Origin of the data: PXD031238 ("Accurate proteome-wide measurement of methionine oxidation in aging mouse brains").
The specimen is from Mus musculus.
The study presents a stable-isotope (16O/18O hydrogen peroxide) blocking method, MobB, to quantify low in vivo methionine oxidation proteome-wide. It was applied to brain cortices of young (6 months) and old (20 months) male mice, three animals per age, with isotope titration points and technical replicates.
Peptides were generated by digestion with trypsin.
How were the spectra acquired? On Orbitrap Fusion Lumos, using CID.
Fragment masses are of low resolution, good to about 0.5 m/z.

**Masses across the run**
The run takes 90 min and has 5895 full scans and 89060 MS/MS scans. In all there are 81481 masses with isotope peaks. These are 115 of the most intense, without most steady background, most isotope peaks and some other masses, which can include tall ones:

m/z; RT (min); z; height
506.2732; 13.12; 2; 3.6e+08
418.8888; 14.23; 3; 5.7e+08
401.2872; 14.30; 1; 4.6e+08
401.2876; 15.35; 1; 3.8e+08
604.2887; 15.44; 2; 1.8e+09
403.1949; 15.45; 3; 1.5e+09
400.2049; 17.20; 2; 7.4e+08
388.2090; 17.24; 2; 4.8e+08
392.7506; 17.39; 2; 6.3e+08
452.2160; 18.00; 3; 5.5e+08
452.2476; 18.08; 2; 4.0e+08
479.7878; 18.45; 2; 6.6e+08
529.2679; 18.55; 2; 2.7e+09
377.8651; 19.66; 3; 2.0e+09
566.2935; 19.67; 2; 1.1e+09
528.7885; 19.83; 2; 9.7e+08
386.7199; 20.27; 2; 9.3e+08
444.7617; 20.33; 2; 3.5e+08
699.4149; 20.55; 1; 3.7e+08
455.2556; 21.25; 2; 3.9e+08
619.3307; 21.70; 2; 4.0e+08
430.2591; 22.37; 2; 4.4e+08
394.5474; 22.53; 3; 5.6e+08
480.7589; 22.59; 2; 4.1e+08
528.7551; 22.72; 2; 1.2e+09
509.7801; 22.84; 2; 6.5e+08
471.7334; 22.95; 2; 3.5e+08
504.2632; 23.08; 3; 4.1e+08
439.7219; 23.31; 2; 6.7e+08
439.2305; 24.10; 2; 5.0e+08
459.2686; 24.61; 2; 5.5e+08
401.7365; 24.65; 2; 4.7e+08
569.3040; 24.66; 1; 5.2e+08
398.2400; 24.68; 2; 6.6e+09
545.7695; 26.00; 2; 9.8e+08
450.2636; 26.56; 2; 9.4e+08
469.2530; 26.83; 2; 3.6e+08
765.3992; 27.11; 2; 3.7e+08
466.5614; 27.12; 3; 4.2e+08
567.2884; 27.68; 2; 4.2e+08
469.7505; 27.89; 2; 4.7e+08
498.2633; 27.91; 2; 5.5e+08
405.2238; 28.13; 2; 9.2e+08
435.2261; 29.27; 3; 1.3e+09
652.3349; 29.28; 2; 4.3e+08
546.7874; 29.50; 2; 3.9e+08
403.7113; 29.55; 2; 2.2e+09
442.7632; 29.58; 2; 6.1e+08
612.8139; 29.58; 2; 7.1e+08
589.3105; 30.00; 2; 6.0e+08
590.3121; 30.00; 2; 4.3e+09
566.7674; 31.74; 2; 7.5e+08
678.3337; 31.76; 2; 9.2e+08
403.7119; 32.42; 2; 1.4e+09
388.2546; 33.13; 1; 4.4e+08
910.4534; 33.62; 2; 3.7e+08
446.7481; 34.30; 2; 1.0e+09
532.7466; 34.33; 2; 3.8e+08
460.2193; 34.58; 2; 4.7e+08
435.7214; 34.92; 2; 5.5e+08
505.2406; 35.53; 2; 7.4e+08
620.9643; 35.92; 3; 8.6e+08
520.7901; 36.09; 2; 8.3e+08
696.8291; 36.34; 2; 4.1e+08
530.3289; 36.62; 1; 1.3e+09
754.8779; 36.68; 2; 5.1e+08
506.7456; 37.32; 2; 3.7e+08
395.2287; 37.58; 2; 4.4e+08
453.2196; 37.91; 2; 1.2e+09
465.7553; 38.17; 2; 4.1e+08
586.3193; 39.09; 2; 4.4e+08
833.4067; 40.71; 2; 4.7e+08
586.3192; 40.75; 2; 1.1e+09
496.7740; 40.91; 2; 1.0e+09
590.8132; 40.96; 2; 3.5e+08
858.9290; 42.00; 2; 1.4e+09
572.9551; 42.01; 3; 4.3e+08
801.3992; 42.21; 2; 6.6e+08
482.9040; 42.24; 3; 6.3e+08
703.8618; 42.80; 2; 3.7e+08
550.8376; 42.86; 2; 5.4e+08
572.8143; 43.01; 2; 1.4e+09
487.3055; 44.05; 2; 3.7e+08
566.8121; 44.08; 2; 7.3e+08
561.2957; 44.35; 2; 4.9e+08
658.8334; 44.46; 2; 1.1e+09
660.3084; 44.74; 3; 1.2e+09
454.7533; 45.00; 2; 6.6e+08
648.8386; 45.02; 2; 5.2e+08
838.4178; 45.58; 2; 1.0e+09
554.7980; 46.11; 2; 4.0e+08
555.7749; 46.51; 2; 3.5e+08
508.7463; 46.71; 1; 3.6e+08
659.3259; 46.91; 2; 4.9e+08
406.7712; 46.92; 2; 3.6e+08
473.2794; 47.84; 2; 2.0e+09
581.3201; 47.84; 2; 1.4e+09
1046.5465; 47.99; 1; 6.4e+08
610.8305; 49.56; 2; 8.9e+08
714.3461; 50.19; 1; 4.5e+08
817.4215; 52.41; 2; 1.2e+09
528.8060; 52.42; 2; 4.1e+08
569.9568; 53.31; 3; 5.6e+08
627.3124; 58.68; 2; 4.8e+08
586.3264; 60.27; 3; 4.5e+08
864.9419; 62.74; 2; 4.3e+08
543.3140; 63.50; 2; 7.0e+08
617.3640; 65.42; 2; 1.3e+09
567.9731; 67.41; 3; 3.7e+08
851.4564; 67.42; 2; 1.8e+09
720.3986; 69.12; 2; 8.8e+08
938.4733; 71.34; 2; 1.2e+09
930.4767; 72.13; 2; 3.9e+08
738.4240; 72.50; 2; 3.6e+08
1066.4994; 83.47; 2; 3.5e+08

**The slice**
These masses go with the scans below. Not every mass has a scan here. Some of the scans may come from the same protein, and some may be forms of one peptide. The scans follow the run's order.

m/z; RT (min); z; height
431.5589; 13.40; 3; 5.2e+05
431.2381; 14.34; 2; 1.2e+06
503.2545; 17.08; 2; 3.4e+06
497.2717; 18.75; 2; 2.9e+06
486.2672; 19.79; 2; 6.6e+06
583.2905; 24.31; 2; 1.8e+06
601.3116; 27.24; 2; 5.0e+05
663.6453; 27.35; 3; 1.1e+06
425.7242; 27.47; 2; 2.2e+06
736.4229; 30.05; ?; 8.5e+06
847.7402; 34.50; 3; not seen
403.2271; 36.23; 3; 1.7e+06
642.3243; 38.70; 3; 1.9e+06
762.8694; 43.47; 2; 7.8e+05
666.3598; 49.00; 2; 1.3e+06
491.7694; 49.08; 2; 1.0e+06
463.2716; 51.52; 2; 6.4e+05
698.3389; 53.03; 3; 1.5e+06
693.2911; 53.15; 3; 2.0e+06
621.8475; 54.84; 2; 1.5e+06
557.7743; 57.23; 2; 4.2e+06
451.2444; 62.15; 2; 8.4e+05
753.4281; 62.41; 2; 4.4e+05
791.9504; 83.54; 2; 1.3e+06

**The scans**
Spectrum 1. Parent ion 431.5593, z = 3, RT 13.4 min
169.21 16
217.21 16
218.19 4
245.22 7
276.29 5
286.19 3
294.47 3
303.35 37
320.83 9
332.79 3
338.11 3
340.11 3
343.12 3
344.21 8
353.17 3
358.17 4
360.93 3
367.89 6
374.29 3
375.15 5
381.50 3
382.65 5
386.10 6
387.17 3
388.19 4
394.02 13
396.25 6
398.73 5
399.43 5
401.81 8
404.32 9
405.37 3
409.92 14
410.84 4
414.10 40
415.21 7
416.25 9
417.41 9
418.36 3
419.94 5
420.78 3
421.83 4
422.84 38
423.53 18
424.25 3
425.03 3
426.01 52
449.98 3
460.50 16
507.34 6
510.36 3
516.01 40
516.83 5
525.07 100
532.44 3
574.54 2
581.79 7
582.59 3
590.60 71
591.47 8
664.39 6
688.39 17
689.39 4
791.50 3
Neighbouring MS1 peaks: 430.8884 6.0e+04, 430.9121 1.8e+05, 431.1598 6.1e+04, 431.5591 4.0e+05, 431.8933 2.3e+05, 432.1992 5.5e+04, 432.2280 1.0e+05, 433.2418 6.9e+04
Leading candidate: IMEKADSNKTR (prob. 99%)
From: Synaptosomal-associated protein 25 (Snap25, P60879)
Labelled peaks: 525.07 y9 2+, 590.60 y10 2+, 426.01 p-H2O 3+, 516.01 y9-H2O 2+, 303.35 y5 2+, 688.39 b6, 460.50 y8 2+, 217.21 a2, 394.02 y10 3+, 404.32 y3, 245.22 b2, 396.25 y7 2+, 276.29 y2, 689.39 b6 isotope, 791.50 y7, 405.37 y3 isotope, 374.29 b3

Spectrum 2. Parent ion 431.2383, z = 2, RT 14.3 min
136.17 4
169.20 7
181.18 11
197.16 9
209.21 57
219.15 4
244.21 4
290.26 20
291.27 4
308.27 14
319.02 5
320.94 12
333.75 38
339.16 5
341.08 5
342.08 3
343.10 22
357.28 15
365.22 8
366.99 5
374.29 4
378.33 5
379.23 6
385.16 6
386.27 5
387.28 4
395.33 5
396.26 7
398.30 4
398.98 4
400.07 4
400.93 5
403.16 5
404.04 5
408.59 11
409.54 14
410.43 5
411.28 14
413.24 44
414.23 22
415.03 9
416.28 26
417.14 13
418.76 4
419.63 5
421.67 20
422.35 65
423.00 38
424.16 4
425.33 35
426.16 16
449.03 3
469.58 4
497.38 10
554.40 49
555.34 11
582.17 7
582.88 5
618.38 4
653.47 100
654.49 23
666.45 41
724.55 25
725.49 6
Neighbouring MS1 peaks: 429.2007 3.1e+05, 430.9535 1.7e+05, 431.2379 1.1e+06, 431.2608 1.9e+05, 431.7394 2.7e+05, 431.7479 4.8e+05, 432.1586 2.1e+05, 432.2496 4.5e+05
Leading candidate: HAVGPRPQ (prob. 99%)
From: Protein kinase C epsilon type (Prkce, P16054)
Labelled peaks: 653.47 y6, 422.35 p-H2O 2+, 209.21 b2, 554.40 y5, 724.55 y7, 654.49 y6 isotope, 290.26 b3-H2O, 308.27 b3, 555.34 y5 isotope, 181.18 a2, 497.38 y4, 365.22 b4, 725.49 y7 isotope, 244.21 y2, 618.38 b6

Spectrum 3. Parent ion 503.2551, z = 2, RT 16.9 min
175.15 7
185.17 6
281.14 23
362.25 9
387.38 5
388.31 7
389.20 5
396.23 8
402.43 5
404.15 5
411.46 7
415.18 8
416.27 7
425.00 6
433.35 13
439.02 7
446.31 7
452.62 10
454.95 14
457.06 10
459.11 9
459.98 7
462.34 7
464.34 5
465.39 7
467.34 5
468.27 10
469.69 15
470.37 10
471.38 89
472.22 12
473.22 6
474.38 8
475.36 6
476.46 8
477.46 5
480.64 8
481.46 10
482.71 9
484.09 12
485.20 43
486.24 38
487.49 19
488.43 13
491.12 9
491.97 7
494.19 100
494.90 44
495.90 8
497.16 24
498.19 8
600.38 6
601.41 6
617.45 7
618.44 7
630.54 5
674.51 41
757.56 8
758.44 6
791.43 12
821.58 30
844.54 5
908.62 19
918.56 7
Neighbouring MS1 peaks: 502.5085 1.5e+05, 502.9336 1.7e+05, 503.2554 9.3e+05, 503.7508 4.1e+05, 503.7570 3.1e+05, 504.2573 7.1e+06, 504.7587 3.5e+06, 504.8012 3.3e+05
Leading candidate: PSM(ox)GLAANTK (prob. 99%)
From: Monocarboxylate transporter 1 (Slc16a1, P53986)
Labelled peaks: 494.19 p-H2O 2+, 674.51 y7, 821.58 y8, 908.62 y9, 454.95 y9 2+, 433.35 y4, 362.25 y3, 474.38 a5, 617.45 y6, 411.46 y8 2+, 185.17 b2, 600.38 y6-NH3

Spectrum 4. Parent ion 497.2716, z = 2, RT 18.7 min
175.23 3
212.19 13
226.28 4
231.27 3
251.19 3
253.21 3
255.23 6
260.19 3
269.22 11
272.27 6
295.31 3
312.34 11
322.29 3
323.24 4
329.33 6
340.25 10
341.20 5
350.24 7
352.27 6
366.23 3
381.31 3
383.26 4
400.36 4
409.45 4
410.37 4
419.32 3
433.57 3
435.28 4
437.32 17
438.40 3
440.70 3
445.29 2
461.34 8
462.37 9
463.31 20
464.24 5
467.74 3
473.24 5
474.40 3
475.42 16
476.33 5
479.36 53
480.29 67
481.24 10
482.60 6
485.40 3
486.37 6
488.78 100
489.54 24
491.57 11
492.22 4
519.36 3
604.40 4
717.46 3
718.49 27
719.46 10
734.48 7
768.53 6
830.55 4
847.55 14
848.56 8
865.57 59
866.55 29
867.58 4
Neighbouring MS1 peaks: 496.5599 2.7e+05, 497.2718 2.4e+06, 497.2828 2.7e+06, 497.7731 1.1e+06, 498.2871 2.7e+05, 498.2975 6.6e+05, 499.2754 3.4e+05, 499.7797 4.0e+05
Leading candidate: KFNESQIK (prob. 99%)
From: Rho GTPase-activating protein 5 (Arhgap5, P97393)
Labelled peaks: 865.57 y7, 866.55 y7 isotope, 718.49 y6, 475.42 y4, 847.55 b7, 719.46 y6 isotope, 734.48 b6, 476.33 y4 isotope, 604.40 y5, 830.55 b7-NH3, 519.36 b4, 717.46 b6-NH3

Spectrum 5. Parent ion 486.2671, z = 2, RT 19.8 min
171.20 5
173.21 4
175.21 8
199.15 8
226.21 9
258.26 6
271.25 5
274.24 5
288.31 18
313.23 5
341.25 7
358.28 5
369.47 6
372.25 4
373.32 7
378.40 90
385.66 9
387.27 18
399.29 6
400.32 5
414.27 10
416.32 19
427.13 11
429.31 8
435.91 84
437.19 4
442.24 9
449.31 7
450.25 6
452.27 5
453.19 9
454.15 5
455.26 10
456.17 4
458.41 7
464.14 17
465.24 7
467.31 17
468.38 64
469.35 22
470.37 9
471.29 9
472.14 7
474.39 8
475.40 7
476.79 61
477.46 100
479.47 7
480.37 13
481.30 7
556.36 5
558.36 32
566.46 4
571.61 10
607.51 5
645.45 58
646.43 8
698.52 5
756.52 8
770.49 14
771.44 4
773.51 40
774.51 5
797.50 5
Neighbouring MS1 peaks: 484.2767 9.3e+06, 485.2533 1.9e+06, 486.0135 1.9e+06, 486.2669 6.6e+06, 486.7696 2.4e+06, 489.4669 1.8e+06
Leading candidate: TPQSAAQLR (prob. 99%)
From: Vacuolar fusion protein MON1 homolog B (Mon1b, Q8BMQ8)
Labelled peaks: 477.46 p-H2O 2+, 378.40 y7-H2O 2+, 435.91 y8 2+, 645.45 y6, 773.51 y7, 558.36 y5, 416.32 y3, 387.27 y7 2+, 288.31 y2, 467.31 b5-H2O, 414.27 b4, 756.52 y7-NH3, 646.43 y6 isotope, 175.21 y1, 199.15 b2, 399.29 y3-NH3, 171.20 a2, 774.51 y7 isotope, 556.36 b6, 797.50 b8, 271.25 y2-NH3

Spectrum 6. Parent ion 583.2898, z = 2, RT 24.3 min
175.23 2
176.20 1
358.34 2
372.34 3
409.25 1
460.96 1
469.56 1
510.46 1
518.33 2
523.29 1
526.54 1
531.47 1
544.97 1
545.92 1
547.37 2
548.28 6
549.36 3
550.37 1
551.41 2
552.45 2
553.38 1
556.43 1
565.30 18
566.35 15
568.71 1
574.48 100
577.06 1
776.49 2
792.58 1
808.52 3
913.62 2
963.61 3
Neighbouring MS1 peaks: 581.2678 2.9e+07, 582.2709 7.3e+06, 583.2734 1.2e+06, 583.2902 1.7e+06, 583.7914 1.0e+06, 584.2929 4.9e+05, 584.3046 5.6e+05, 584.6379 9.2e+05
Leading candidate: HDAQVWAPNK (prob. 90%)
From: G-protein coupled receptor-associated sorting protein 1 (Gprasp1, Q5U4C1)
Labelled peaks: 574.48 p-H2O 2+, 808.52 b7

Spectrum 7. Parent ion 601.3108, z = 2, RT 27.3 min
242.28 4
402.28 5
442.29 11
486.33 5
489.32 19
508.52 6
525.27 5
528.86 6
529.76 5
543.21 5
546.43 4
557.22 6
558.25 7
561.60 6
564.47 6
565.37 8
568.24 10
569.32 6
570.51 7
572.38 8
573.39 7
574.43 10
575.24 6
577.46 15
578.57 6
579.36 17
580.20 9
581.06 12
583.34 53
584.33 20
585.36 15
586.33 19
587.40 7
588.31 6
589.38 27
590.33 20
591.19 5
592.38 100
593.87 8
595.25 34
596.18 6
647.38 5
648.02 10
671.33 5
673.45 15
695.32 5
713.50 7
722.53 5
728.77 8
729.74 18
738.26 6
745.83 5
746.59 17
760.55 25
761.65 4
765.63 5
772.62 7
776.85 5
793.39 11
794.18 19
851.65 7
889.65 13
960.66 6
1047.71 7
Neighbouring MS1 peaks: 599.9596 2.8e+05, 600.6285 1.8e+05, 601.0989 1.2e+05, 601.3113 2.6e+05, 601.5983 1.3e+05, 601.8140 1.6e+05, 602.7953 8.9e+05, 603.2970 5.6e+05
Leading candidate: PGSAESALSVQR (prob. 99%)
From: Palmitoyltransferase ZDHHC8 (Zdhhc8, Q5Y5T5)
Labelled peaks: 592.38 p-H2O 2+, 583.34 b7-NH3, 760.55 y7, 584.33 b7-NH3 isotope, 489.32 y4, 673.45 y6, 889.65 y8, 442.29 b5, 572.38 a7, 713.50 b8, 1047.71 y10, 960.66 y9, 695.32 b8-H2O, 402.28 y3, 761.65 y7 isotope, 242.28 b3

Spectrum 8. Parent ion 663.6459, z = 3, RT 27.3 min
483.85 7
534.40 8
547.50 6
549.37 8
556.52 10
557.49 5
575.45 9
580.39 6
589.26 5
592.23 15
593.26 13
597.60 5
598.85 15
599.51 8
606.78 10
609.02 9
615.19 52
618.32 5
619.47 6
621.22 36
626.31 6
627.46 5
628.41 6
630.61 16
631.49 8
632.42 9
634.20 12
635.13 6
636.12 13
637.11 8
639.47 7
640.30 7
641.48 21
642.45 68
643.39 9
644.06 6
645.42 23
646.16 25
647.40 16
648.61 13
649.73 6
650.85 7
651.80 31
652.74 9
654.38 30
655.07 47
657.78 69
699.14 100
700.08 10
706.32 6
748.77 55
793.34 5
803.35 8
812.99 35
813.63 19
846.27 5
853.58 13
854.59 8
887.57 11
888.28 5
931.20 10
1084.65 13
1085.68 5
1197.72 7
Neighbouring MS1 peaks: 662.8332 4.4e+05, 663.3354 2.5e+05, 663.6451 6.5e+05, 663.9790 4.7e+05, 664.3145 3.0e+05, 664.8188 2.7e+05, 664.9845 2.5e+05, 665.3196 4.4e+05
Leading candidate: AGSM(ox)EVLSETSSSRPGGYR selected as M+2 (prob. 90%)
From: Inositol hexakisphosphate and diphosphoinositol-pentakisphosphate kinase 1 (Ppip5k1, A2ARP1)
Labelled peaks: 699.14 y13 2+, 642.45 y12 2+, 748.77 y14 2+, 812.99 y15 2+, 534.40 y10 2+, 549.37 y5, 483.85 y9 2+

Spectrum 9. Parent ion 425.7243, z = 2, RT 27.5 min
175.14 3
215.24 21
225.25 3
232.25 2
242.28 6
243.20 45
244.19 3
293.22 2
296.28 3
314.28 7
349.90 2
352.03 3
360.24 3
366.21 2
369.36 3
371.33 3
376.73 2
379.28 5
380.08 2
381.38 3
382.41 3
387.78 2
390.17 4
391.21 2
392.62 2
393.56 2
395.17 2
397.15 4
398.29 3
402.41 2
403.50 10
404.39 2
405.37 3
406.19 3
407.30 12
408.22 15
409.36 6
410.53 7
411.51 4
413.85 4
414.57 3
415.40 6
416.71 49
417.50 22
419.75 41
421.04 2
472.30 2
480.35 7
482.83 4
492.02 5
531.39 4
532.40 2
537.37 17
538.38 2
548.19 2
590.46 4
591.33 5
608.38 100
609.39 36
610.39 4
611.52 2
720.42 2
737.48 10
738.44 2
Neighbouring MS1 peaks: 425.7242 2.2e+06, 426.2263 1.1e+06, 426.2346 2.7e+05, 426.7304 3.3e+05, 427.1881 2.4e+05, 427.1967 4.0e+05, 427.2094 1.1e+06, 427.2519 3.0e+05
Leading candidate: IEAGTFGR (prob. 99%)
From: Palmitoyltransferase ZDHHC8 (Zdhhc8, Q5Y5T5)
Labelled peaks: 608.38 y6, 416.71 p-H2O 2+, 243.20 b2, 609.39 y6 isotope, 215.24 a2 or y2-NH3, 537.37 y5, 737.48 y7, 314.28 b3, 480.35 y4, 379.28 y3, 590.46 y6-H2O, 371.33 b4, 296.28 b3-H2O, 225.25 b2-H2O, 175.14 y1, 720.42 y7-NH3, 538.38 y5 isotope, 472.30 b5, 738.44 y7 isotope, 232.25 y2

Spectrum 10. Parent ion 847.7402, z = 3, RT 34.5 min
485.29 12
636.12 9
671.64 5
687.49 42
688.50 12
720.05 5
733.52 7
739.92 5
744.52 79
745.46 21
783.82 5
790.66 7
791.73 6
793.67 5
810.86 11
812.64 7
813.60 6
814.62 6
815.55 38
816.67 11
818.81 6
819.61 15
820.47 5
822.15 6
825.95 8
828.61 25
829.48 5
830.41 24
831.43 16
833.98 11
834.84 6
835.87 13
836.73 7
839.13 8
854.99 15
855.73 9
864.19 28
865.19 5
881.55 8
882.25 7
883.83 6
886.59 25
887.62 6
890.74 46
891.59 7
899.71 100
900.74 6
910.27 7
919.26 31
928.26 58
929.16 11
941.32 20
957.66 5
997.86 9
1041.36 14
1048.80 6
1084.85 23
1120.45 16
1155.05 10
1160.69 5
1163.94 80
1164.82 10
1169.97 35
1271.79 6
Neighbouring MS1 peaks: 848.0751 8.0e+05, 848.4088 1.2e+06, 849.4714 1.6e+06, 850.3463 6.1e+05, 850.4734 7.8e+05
Leading candidate: SQSASSIDVSTHAPSEAAAGPGSELGK (prob. 99%)
From: Phosphatidylinositide phosphatase SAC2 (Inpp5f, Q8CDA1)
Labelled peaks: 899.71 b19 2+, 1163.94 y25 2+, 744.52 y8, 928.26 b20 2+, 890.74 b19-H2O 2+, 687.49 y7, 815.55 y9, 1169.97 b25 2+, 919.26 b20-H2O 2+, 864.19 b18 2+, 828.61 b17 2+, 886.59 y10, 1084.85 y23 2+, 745.46 y8 isotope, 941.32 y20 2+, 1120.45 y24 2+, 854.99 b18-H2O 2+, 819.61 b17-H2O 2+, 1041.36 y22 2+, 688.50 y7 isotope, 833.98 y18 2+, 816.67 y9 isotope, 636.12 y14 2+, 997.86 y21 2+, 790.66 y17 2+, 887.62 y10 isotope, 1271.79 b13, 883.83 y19 2+, 1048.80 b23 2+, 671.64 y15 2+, 957.66 y11, 739.92 y16 2+

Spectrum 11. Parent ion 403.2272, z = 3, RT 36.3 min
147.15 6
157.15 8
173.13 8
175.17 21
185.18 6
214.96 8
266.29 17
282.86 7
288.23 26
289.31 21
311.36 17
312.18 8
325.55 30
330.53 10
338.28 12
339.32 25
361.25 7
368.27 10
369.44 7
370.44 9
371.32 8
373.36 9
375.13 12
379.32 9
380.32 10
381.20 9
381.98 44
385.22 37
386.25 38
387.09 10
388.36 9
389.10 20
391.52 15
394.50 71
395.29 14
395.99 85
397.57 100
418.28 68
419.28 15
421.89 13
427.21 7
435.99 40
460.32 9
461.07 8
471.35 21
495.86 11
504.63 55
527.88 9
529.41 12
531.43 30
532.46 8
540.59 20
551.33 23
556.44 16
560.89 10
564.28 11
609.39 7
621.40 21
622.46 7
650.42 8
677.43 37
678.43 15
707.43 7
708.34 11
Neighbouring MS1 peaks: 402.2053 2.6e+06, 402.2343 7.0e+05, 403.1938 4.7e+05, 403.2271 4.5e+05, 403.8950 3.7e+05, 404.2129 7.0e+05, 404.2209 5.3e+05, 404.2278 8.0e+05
Leading candidate: SLHPELLEAAK (prob. 99%)
From: Rho GTPase-activating protein 5 (Arhgap5, P97393)
Labelled peaks: 397.57 p-H2O 3+, 395.99 b7 2+, 418.28 y4, 504.63 y9 2+, 435.99 y8 2+, 677.43 b6, 531.43 y5 or b10 2+, 339.32 b6 2+, 266.29 y5 2+, 419.28 y4 isotope, 678.43 b6 isotope, 338.28 b3, 564.28 b5, 560.89 y10 2+, 460.32 b8 2+, 173.13 a2, 282.86 b5 2+, 147.15 y1

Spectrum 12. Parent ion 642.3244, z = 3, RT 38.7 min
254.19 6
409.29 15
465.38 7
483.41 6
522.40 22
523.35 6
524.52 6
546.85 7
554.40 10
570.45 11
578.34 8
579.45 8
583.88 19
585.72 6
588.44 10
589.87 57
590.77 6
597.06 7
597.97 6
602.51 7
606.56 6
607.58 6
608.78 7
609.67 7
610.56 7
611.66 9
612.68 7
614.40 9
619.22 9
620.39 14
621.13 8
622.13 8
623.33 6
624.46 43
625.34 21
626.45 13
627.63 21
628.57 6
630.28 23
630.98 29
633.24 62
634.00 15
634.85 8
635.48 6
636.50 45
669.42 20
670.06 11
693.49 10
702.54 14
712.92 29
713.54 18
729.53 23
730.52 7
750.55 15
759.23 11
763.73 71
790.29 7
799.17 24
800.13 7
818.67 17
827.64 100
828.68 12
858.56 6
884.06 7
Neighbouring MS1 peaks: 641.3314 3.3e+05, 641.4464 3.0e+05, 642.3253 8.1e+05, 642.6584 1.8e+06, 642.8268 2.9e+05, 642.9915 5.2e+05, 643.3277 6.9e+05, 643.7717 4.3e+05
Leading candidate: ASIGATSN(deam)KDTQDILYAR (prob. 90%); alternatively ASIGATSNKDTQ(deam)DILYAR (prob. 5%)
From: Citramalyl-CoA lyase, mitochondrial (Clybl, Q8R4N0)
Labelled peaks for the leading candidate: 827.64 y15 2+, 763.73 y13 2+, 589.87 y16 3+, 636.50 p-H2O 3+, 712.92 y12 2+, 799.17 y14 2+, 522.40 y4, 669.42 y11 2+, 818.67 y15-H2O 2+, 750.55 y6, 409.29 y3, 702.54 b14 2+, 759.23 b15 2+, 570.45 b7-H2O, 693.49 b14-H2O 2+, 588.44 b7 or b12 2+, 884.06 y16 2+, 523.35 y4 isotope, 254.19 b3-H2O, 635.48 y5, 483.41 b6-H2O

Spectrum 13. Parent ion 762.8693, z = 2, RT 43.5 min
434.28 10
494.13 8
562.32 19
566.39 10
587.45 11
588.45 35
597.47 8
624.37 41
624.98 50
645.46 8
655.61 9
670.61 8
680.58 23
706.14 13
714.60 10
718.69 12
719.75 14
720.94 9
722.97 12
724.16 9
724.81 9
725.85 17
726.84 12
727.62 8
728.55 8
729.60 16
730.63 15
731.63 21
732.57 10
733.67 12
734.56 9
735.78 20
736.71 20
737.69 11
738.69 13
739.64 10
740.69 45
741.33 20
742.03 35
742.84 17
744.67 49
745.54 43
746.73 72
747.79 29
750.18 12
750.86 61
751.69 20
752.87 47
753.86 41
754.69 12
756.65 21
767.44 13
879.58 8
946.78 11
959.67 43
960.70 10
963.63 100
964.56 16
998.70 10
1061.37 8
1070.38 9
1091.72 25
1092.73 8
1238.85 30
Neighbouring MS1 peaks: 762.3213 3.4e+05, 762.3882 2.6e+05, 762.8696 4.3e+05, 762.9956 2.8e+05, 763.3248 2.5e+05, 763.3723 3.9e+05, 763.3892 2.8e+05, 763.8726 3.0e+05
Leading candidate: NTAFQPVSFQEEK (prob. 99%)
From: Inactive tyrosine-protein kinase PRAG1 (Prag1, Q571I4)
Labelled peaks: 963.63 y8, 1238.85 y10, 1091.72 y9, 680.58 y5, 562.32 b5, 964.56 y8 isotope, 767.44 y6, 706.14 y12 2+, 434.28 b4, 655.61 y11 2+, 1092.73 y9 isotope

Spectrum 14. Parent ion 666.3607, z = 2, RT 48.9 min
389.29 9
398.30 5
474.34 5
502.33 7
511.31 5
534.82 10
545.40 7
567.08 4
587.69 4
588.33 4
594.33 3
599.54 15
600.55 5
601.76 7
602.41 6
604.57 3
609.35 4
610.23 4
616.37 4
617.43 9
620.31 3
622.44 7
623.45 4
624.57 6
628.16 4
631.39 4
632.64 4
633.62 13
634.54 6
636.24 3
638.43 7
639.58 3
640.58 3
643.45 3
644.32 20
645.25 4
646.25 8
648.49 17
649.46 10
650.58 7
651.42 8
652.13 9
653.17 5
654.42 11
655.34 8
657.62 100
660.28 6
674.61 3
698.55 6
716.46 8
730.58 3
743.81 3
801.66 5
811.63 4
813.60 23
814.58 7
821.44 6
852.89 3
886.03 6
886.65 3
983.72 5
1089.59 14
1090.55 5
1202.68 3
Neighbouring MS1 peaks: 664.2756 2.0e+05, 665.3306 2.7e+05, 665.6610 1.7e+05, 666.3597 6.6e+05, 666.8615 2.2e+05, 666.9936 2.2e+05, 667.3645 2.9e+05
Leading candidate: QAM(ox)GLDVPIIEK selected as M+2 (prob. 70%)
From: Phosphatidylinositide phosphatase SAC2 (Inpp5f, Q8CDA1), if the peptide is right
Labelled peaks: 813.60 y7, 599.54 y5, 389.29 y3, 814.58 y7 isotope, 502.33 y4, 698.55 y6, 600.55 y5 isotope, 983.72 y9

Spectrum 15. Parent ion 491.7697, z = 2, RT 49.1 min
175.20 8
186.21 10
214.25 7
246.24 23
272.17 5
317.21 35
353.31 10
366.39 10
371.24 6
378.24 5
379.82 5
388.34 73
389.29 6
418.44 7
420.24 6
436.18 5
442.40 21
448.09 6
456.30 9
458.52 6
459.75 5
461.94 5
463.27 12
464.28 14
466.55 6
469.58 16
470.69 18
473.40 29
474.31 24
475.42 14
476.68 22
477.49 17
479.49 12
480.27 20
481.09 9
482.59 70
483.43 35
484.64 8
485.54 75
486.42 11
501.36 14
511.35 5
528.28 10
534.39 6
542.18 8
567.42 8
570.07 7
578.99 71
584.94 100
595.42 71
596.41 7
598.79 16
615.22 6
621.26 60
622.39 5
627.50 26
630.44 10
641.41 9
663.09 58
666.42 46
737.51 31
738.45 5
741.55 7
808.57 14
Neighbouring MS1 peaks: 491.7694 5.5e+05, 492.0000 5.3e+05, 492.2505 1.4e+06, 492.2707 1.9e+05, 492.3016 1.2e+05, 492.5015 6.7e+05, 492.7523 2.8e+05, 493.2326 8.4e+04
Leading candidate: (pyro)-QLQEIAAAR (prob. 99%)
From: Cyclin-G-associated kinase (Gak, Q99KY4)
Labelled peaks: 388.34 y4, 595.42 b5, 482.59 p-H2O 2+, 666.42 b6, 317.21 y3, 737.51 b7, 246.24 y2, 808.57 b8, 464.28 b4-H2O, 501.36 y5, 353.31 b3, 630.44 y6, 175.20 y1, 567.42 a5, 596.41 b5 isotope, 741.55 y7-NH3, 389.29 y4 isotope, 738.45 b7 isotope, 379.82 y7 2+

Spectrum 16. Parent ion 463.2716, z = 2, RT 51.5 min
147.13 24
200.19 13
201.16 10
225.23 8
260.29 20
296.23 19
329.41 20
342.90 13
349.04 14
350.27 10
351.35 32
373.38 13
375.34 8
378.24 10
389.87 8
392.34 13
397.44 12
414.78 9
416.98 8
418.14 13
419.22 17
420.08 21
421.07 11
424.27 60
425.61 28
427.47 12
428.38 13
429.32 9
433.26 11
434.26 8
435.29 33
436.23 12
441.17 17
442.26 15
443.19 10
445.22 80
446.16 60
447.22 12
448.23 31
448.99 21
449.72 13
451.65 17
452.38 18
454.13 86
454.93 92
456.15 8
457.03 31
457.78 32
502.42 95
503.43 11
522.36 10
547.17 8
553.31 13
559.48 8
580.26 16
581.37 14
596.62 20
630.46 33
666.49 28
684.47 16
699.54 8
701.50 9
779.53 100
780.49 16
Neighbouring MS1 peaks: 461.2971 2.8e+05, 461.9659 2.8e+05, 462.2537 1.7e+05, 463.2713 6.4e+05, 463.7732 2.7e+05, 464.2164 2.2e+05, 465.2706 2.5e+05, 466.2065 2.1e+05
Leading candidate: (pyro)-QIAQEIIK (prob. 99%)
From: Kinase suppressor of Ras 1 (Ksr1, Q61097)
Labelled peaks: 779.53 b7, 502.42 y4, 454.13 p-H2O 2+, 424.27 b4, 630.46 y5, 351.35 y6 2+, 666.49 b6, 147.13 y1, 260.29 y2, 296.23 b3, 684.47 y6-NH3, 780.49 b7 isotope, 373.38 y3, 553.31 b5, 503.43 y4 isotope, 701.50 y6, 225.23 b2

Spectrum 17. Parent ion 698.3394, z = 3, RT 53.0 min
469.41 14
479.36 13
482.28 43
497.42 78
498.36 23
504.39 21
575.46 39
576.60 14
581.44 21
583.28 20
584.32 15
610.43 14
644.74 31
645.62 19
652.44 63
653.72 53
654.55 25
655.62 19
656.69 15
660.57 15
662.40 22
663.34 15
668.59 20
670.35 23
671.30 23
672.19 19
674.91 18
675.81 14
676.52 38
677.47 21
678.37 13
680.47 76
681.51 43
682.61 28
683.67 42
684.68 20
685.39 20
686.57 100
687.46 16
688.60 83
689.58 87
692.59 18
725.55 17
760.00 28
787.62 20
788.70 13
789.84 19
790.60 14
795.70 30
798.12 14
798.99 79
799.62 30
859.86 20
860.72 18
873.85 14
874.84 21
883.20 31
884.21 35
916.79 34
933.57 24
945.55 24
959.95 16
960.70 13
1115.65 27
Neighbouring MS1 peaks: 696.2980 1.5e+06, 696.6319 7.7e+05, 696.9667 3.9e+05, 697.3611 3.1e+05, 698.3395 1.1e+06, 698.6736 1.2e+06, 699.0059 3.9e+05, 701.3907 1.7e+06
Leading candidate: QTVPASDQEM(ox)NSVLAELSR selected as M+2 (prob. 65%)
From: Plexin-B1 (Plxnb1, Q8CJH3), if the peptide is right
Labelled peaks: 688.60 y6, 497.42 b5, 575.46 y5, 498.36 b5 isotope, 504.39 y4, 787.62 y7, 798.12 y14 2+, 576.60 y5 isotope

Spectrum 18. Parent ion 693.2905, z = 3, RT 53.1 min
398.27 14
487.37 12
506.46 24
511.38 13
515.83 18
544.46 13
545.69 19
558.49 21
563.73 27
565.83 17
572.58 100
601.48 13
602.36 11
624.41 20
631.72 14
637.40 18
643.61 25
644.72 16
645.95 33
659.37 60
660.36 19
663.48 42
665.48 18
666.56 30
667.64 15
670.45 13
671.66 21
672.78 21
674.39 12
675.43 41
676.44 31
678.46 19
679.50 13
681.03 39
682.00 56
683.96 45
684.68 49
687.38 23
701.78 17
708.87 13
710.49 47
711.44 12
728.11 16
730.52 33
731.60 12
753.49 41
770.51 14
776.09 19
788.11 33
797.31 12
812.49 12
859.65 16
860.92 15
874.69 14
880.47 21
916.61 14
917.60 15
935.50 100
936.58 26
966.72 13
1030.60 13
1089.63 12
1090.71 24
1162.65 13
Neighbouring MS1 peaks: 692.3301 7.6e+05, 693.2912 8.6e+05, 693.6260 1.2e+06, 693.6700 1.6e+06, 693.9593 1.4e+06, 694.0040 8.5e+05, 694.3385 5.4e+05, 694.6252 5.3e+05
Leading candidate: THNSALEYNIFEGM[+15.9949]EC[+47.9847]R (prob. 40%)
From: Dihydropyrimidinase-related protein 2 (Dpysl2, O08553), if the peptide is right
Labelled peaks: 572.58 b10 2+, 935.50 y7, 659.37 y5, 710.49 b12 2+, 663.48 y10 2+, 753.49 b7, 788.11 y6, 645.95 b11 2+, 936.58 y7 isotope, 624.41 b6, 660.36 y5 isotope, 515.83 b9 2+ or y8-H2O 2+, 728.11 y11 2+, 916.61 b8, 511.38 b5, 1162.65 y9, 1030.60 b9, 812.49 b14 2+

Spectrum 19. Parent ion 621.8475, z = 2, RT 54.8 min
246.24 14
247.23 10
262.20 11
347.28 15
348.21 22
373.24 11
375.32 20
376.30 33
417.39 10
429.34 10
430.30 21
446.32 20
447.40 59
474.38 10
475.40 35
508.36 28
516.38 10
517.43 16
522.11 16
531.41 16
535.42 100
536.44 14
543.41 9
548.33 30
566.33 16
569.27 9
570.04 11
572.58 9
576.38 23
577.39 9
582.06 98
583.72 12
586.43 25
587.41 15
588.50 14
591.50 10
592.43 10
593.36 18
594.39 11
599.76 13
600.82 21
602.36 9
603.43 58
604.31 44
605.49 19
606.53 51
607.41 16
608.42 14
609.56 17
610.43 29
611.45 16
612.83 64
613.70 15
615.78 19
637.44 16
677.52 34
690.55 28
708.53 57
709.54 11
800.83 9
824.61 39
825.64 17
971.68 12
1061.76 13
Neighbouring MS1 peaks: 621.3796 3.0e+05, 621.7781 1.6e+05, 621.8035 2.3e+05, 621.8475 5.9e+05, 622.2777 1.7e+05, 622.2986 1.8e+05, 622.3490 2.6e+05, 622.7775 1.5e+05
Leading candidate: ASLFFAAPPPPK (prob. 99%)
From: Isoform 8 of SH3 and multiple ankyrin repeat domains protein 3 (Shank3, Q4ACU6-9) (or a close relative)
Labelled peaks: 535.42 y5, 612.83 p-H2O 2+, 708.53 b7, 606.53 y6, 824.61 y8, 677.52 y7, 548.33 b5-H2O, 690.55 b7-H2O, 586.43 y11 2+, 825.64 y8 isotope, 517.43 y5-H2O, 566.33 b5, 607.41 y6 isotope, 637.44 b6, 536.44 y5 isotope, 971.68 y9, 709.54 b7 isotope

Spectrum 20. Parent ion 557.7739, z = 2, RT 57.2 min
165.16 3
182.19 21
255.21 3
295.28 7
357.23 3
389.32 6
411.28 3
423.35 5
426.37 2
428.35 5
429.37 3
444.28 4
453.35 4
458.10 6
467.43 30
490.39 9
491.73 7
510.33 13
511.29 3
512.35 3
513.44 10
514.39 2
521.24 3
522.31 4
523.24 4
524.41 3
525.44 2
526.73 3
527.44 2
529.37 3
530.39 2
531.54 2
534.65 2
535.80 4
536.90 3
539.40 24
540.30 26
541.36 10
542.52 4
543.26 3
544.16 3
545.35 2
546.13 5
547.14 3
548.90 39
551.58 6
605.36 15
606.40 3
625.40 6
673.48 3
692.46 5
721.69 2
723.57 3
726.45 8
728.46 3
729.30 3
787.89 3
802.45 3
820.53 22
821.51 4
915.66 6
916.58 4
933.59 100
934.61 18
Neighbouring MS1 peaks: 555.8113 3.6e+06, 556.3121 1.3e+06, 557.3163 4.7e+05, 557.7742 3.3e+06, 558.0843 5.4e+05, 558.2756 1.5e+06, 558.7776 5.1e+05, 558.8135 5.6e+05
Leading candidate: FQLTDSQIY (prob. 99%)
From: Dihydropyrimidinase-related protein 2 (Dpysl2, O08553)
Labelled peaks: 933.59 b8, 548.90 p-H2O 2+, 820.53 b7, 182.19 y1, 934.61 b8 isotope, 605.36 b5, 510.33 y4, 490.39 b4, 726.45 y6, 295.28 y2, 915.66 b8-H2O, 625.40 y5, 389.32 b3, 692.46 b6, 423.35 y3, 606.40 b5 isotope, 511.29 y4 isotope, 802.45 b7-H2O

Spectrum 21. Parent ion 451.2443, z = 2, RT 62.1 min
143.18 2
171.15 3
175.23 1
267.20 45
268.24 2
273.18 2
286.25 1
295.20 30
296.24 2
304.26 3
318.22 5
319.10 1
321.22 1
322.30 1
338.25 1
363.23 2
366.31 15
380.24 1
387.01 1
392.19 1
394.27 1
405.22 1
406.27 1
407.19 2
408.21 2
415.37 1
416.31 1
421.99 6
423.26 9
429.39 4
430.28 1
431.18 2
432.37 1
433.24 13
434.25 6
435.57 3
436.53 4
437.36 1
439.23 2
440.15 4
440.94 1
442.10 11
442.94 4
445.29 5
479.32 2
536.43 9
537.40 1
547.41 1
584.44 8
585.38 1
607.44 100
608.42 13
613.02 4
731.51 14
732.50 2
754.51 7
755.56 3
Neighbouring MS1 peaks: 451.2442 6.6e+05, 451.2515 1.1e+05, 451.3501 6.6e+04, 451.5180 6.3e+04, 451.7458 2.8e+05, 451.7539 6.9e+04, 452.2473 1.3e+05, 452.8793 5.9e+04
Leading candidate: FFALFEK (prob. 99%)
From: Inositol hexakisphosphate and diphosphoinositol-pentakisphosphate kinase 1 (Ppip5k1, A2ARP1)
Labelled peaks: 607.44 y5, 267.20 a2, 295.20 b2, 366.31 b3, 442.10 p-H2O 2+, 536.43 y4, 423.26 y3, 754.51 y6, 304.26 y5 2+, 537.40 y4 isotope

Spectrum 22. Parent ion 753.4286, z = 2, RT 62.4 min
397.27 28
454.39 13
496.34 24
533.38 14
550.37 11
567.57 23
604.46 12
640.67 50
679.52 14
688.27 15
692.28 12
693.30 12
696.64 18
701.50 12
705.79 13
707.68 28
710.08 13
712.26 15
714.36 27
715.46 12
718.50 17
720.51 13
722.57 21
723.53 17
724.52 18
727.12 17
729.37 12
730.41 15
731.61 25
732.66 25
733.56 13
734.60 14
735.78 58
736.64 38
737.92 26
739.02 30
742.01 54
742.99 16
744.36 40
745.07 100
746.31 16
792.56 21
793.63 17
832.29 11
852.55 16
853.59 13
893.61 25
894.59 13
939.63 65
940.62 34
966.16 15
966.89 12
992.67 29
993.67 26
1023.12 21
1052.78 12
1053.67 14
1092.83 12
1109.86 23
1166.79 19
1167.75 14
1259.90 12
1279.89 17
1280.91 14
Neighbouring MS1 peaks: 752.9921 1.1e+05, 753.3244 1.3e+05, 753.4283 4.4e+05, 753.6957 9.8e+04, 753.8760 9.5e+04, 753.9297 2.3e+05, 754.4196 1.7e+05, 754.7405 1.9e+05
Leading candidate: none found

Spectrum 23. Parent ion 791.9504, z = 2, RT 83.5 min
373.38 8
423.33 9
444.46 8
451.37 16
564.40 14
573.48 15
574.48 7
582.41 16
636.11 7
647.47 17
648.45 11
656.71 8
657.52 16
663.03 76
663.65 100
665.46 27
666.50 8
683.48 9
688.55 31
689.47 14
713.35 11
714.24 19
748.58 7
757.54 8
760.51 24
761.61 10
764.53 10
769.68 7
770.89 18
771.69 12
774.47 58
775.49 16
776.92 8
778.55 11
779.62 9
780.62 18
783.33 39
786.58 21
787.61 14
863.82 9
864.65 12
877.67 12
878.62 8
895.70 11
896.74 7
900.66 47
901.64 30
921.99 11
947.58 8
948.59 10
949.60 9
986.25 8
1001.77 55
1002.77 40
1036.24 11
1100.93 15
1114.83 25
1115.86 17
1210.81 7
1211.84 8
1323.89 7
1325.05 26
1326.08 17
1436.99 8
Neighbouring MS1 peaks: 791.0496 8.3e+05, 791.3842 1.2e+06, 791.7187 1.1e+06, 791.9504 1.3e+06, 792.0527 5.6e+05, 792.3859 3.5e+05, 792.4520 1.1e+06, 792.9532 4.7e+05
Leading candidate: EEPILTLVDEAIIK (prob. 99%)
From: Protein kinase C epsilon type (Prkce, P16054)
Labelled peaks: 663.03 y12 2+, 1001.77 y9, 900.66 y8, 1002.77 y9 isotope, 783.33 p-H2O 2+, 688.55 y6, 901.64 y8 isotope, 665.46 b6-H2O, 1325.05 y12, 1114.83 y10, 1326.08 y12 isotope, 1115.86 y10 isotope, 451.37 b4-H2O, 582.41 b5, 573.48 y5, 787.61 y7, 689.47 y6 isotope, 564.40 b5-H2O, 877.67 b8-H2O, 778.55 b7-H2O, 895.70 b8, 683.48 b6, 373.38 y3, 444.46 y4, 1436.99 b13 or y13-NH3, 878.62 b8-H2O isotope, 1323.89 b12, 769.68 y7-H2O, 574.48 y5 isotope, 896.74 b8 isotope

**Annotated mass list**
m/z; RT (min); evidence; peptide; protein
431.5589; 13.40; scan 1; IMEKADSNKTR; Snap25
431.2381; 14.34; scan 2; HAVGPRPQ; Prkce
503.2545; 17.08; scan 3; PSM(ox)GLAANTK; Slc16a1
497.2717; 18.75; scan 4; KFNESQIK; Arhgap5
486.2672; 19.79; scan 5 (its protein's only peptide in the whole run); TPQSAAQLR; Mon1b (rests on one peptide)
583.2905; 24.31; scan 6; HDAQVWAPNK; Gprasp1
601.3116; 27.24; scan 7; PGSAESALSVQR; Zdhhc8
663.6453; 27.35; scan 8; AGSM(ox)EVLSETSSSRPGGYR selected as M+2; Ppip5k1
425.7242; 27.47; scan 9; IEAGTFGR; Zdhhc8
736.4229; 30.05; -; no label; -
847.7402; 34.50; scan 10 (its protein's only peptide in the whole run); SQSASSIDVSTHAPSEAAAGPGSELGK; Inpp5f (rests on one peptide)
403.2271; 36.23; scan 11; SLHPELLEAAK; Arhgap5
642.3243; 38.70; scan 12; ASIGATSN(deam)KDTQDILYAR (site uncertain); Clybl
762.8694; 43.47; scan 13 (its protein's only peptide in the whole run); NTAFQPVSFQEEK; Prag1 (rests on one peptide)
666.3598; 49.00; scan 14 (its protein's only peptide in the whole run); QAM(ox)GLDVPIIEK selected as M+2 (uncertain); Inpp5f, if the peptide is right (rests on one peptide)
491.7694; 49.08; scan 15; (pyro)-QLQEIAAAR; Gak
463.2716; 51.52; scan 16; (pyro)-QIAQEIIK; Ksr1
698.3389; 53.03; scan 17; QTVPASDQEM(ox)NSVLAELSR selected as M+2 (uncertain); Plxnb1, if the peptide is right
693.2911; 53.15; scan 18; THNSALEYNIFEGM[+15.9949]EC[+47.9847]R (only a guess); Dpysl2, if the peptide is right
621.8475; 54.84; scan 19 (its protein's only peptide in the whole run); ASLFFAAPPPPK; Shank3 (or a close relative) (rests on one peptide)
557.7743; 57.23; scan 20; FQLTDSQIY; Dpysl2
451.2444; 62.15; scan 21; FFALFEK; Ppip5k1
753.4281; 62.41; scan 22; no label; -
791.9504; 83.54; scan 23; EEPILTLVDEAIIK; Prkce

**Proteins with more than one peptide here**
- Scans 2 and 23: 2 peptides of Protein kinase C epsilon type (Prkce, P16054). These scans cover residues 27-34 and 705-718 of its 737 residues.
- Scans 4 and 11: 2 peptides of Rho GTPase-activating protein 5 (Arhgap5, P97393). These scans cover residues 740-747 and 1350-1360 of its 1503 residues.
- Scans 7 and 9: 2 peptides of Palmitoyltransferase ZDHHC8 (Zdhhc8, Q5Y5T5). These scans cover residues 319-326 and 333-344 of its 762 residues.
- Scans 8 and 21: 2 peptides of Inositol hexakisphosphate and diphosphoinositol-pentakisphosphate kinase 1 (Ppip5k1, A2ARP1). These scans cover residues 418-424 and 980-998 of its 1436 residues.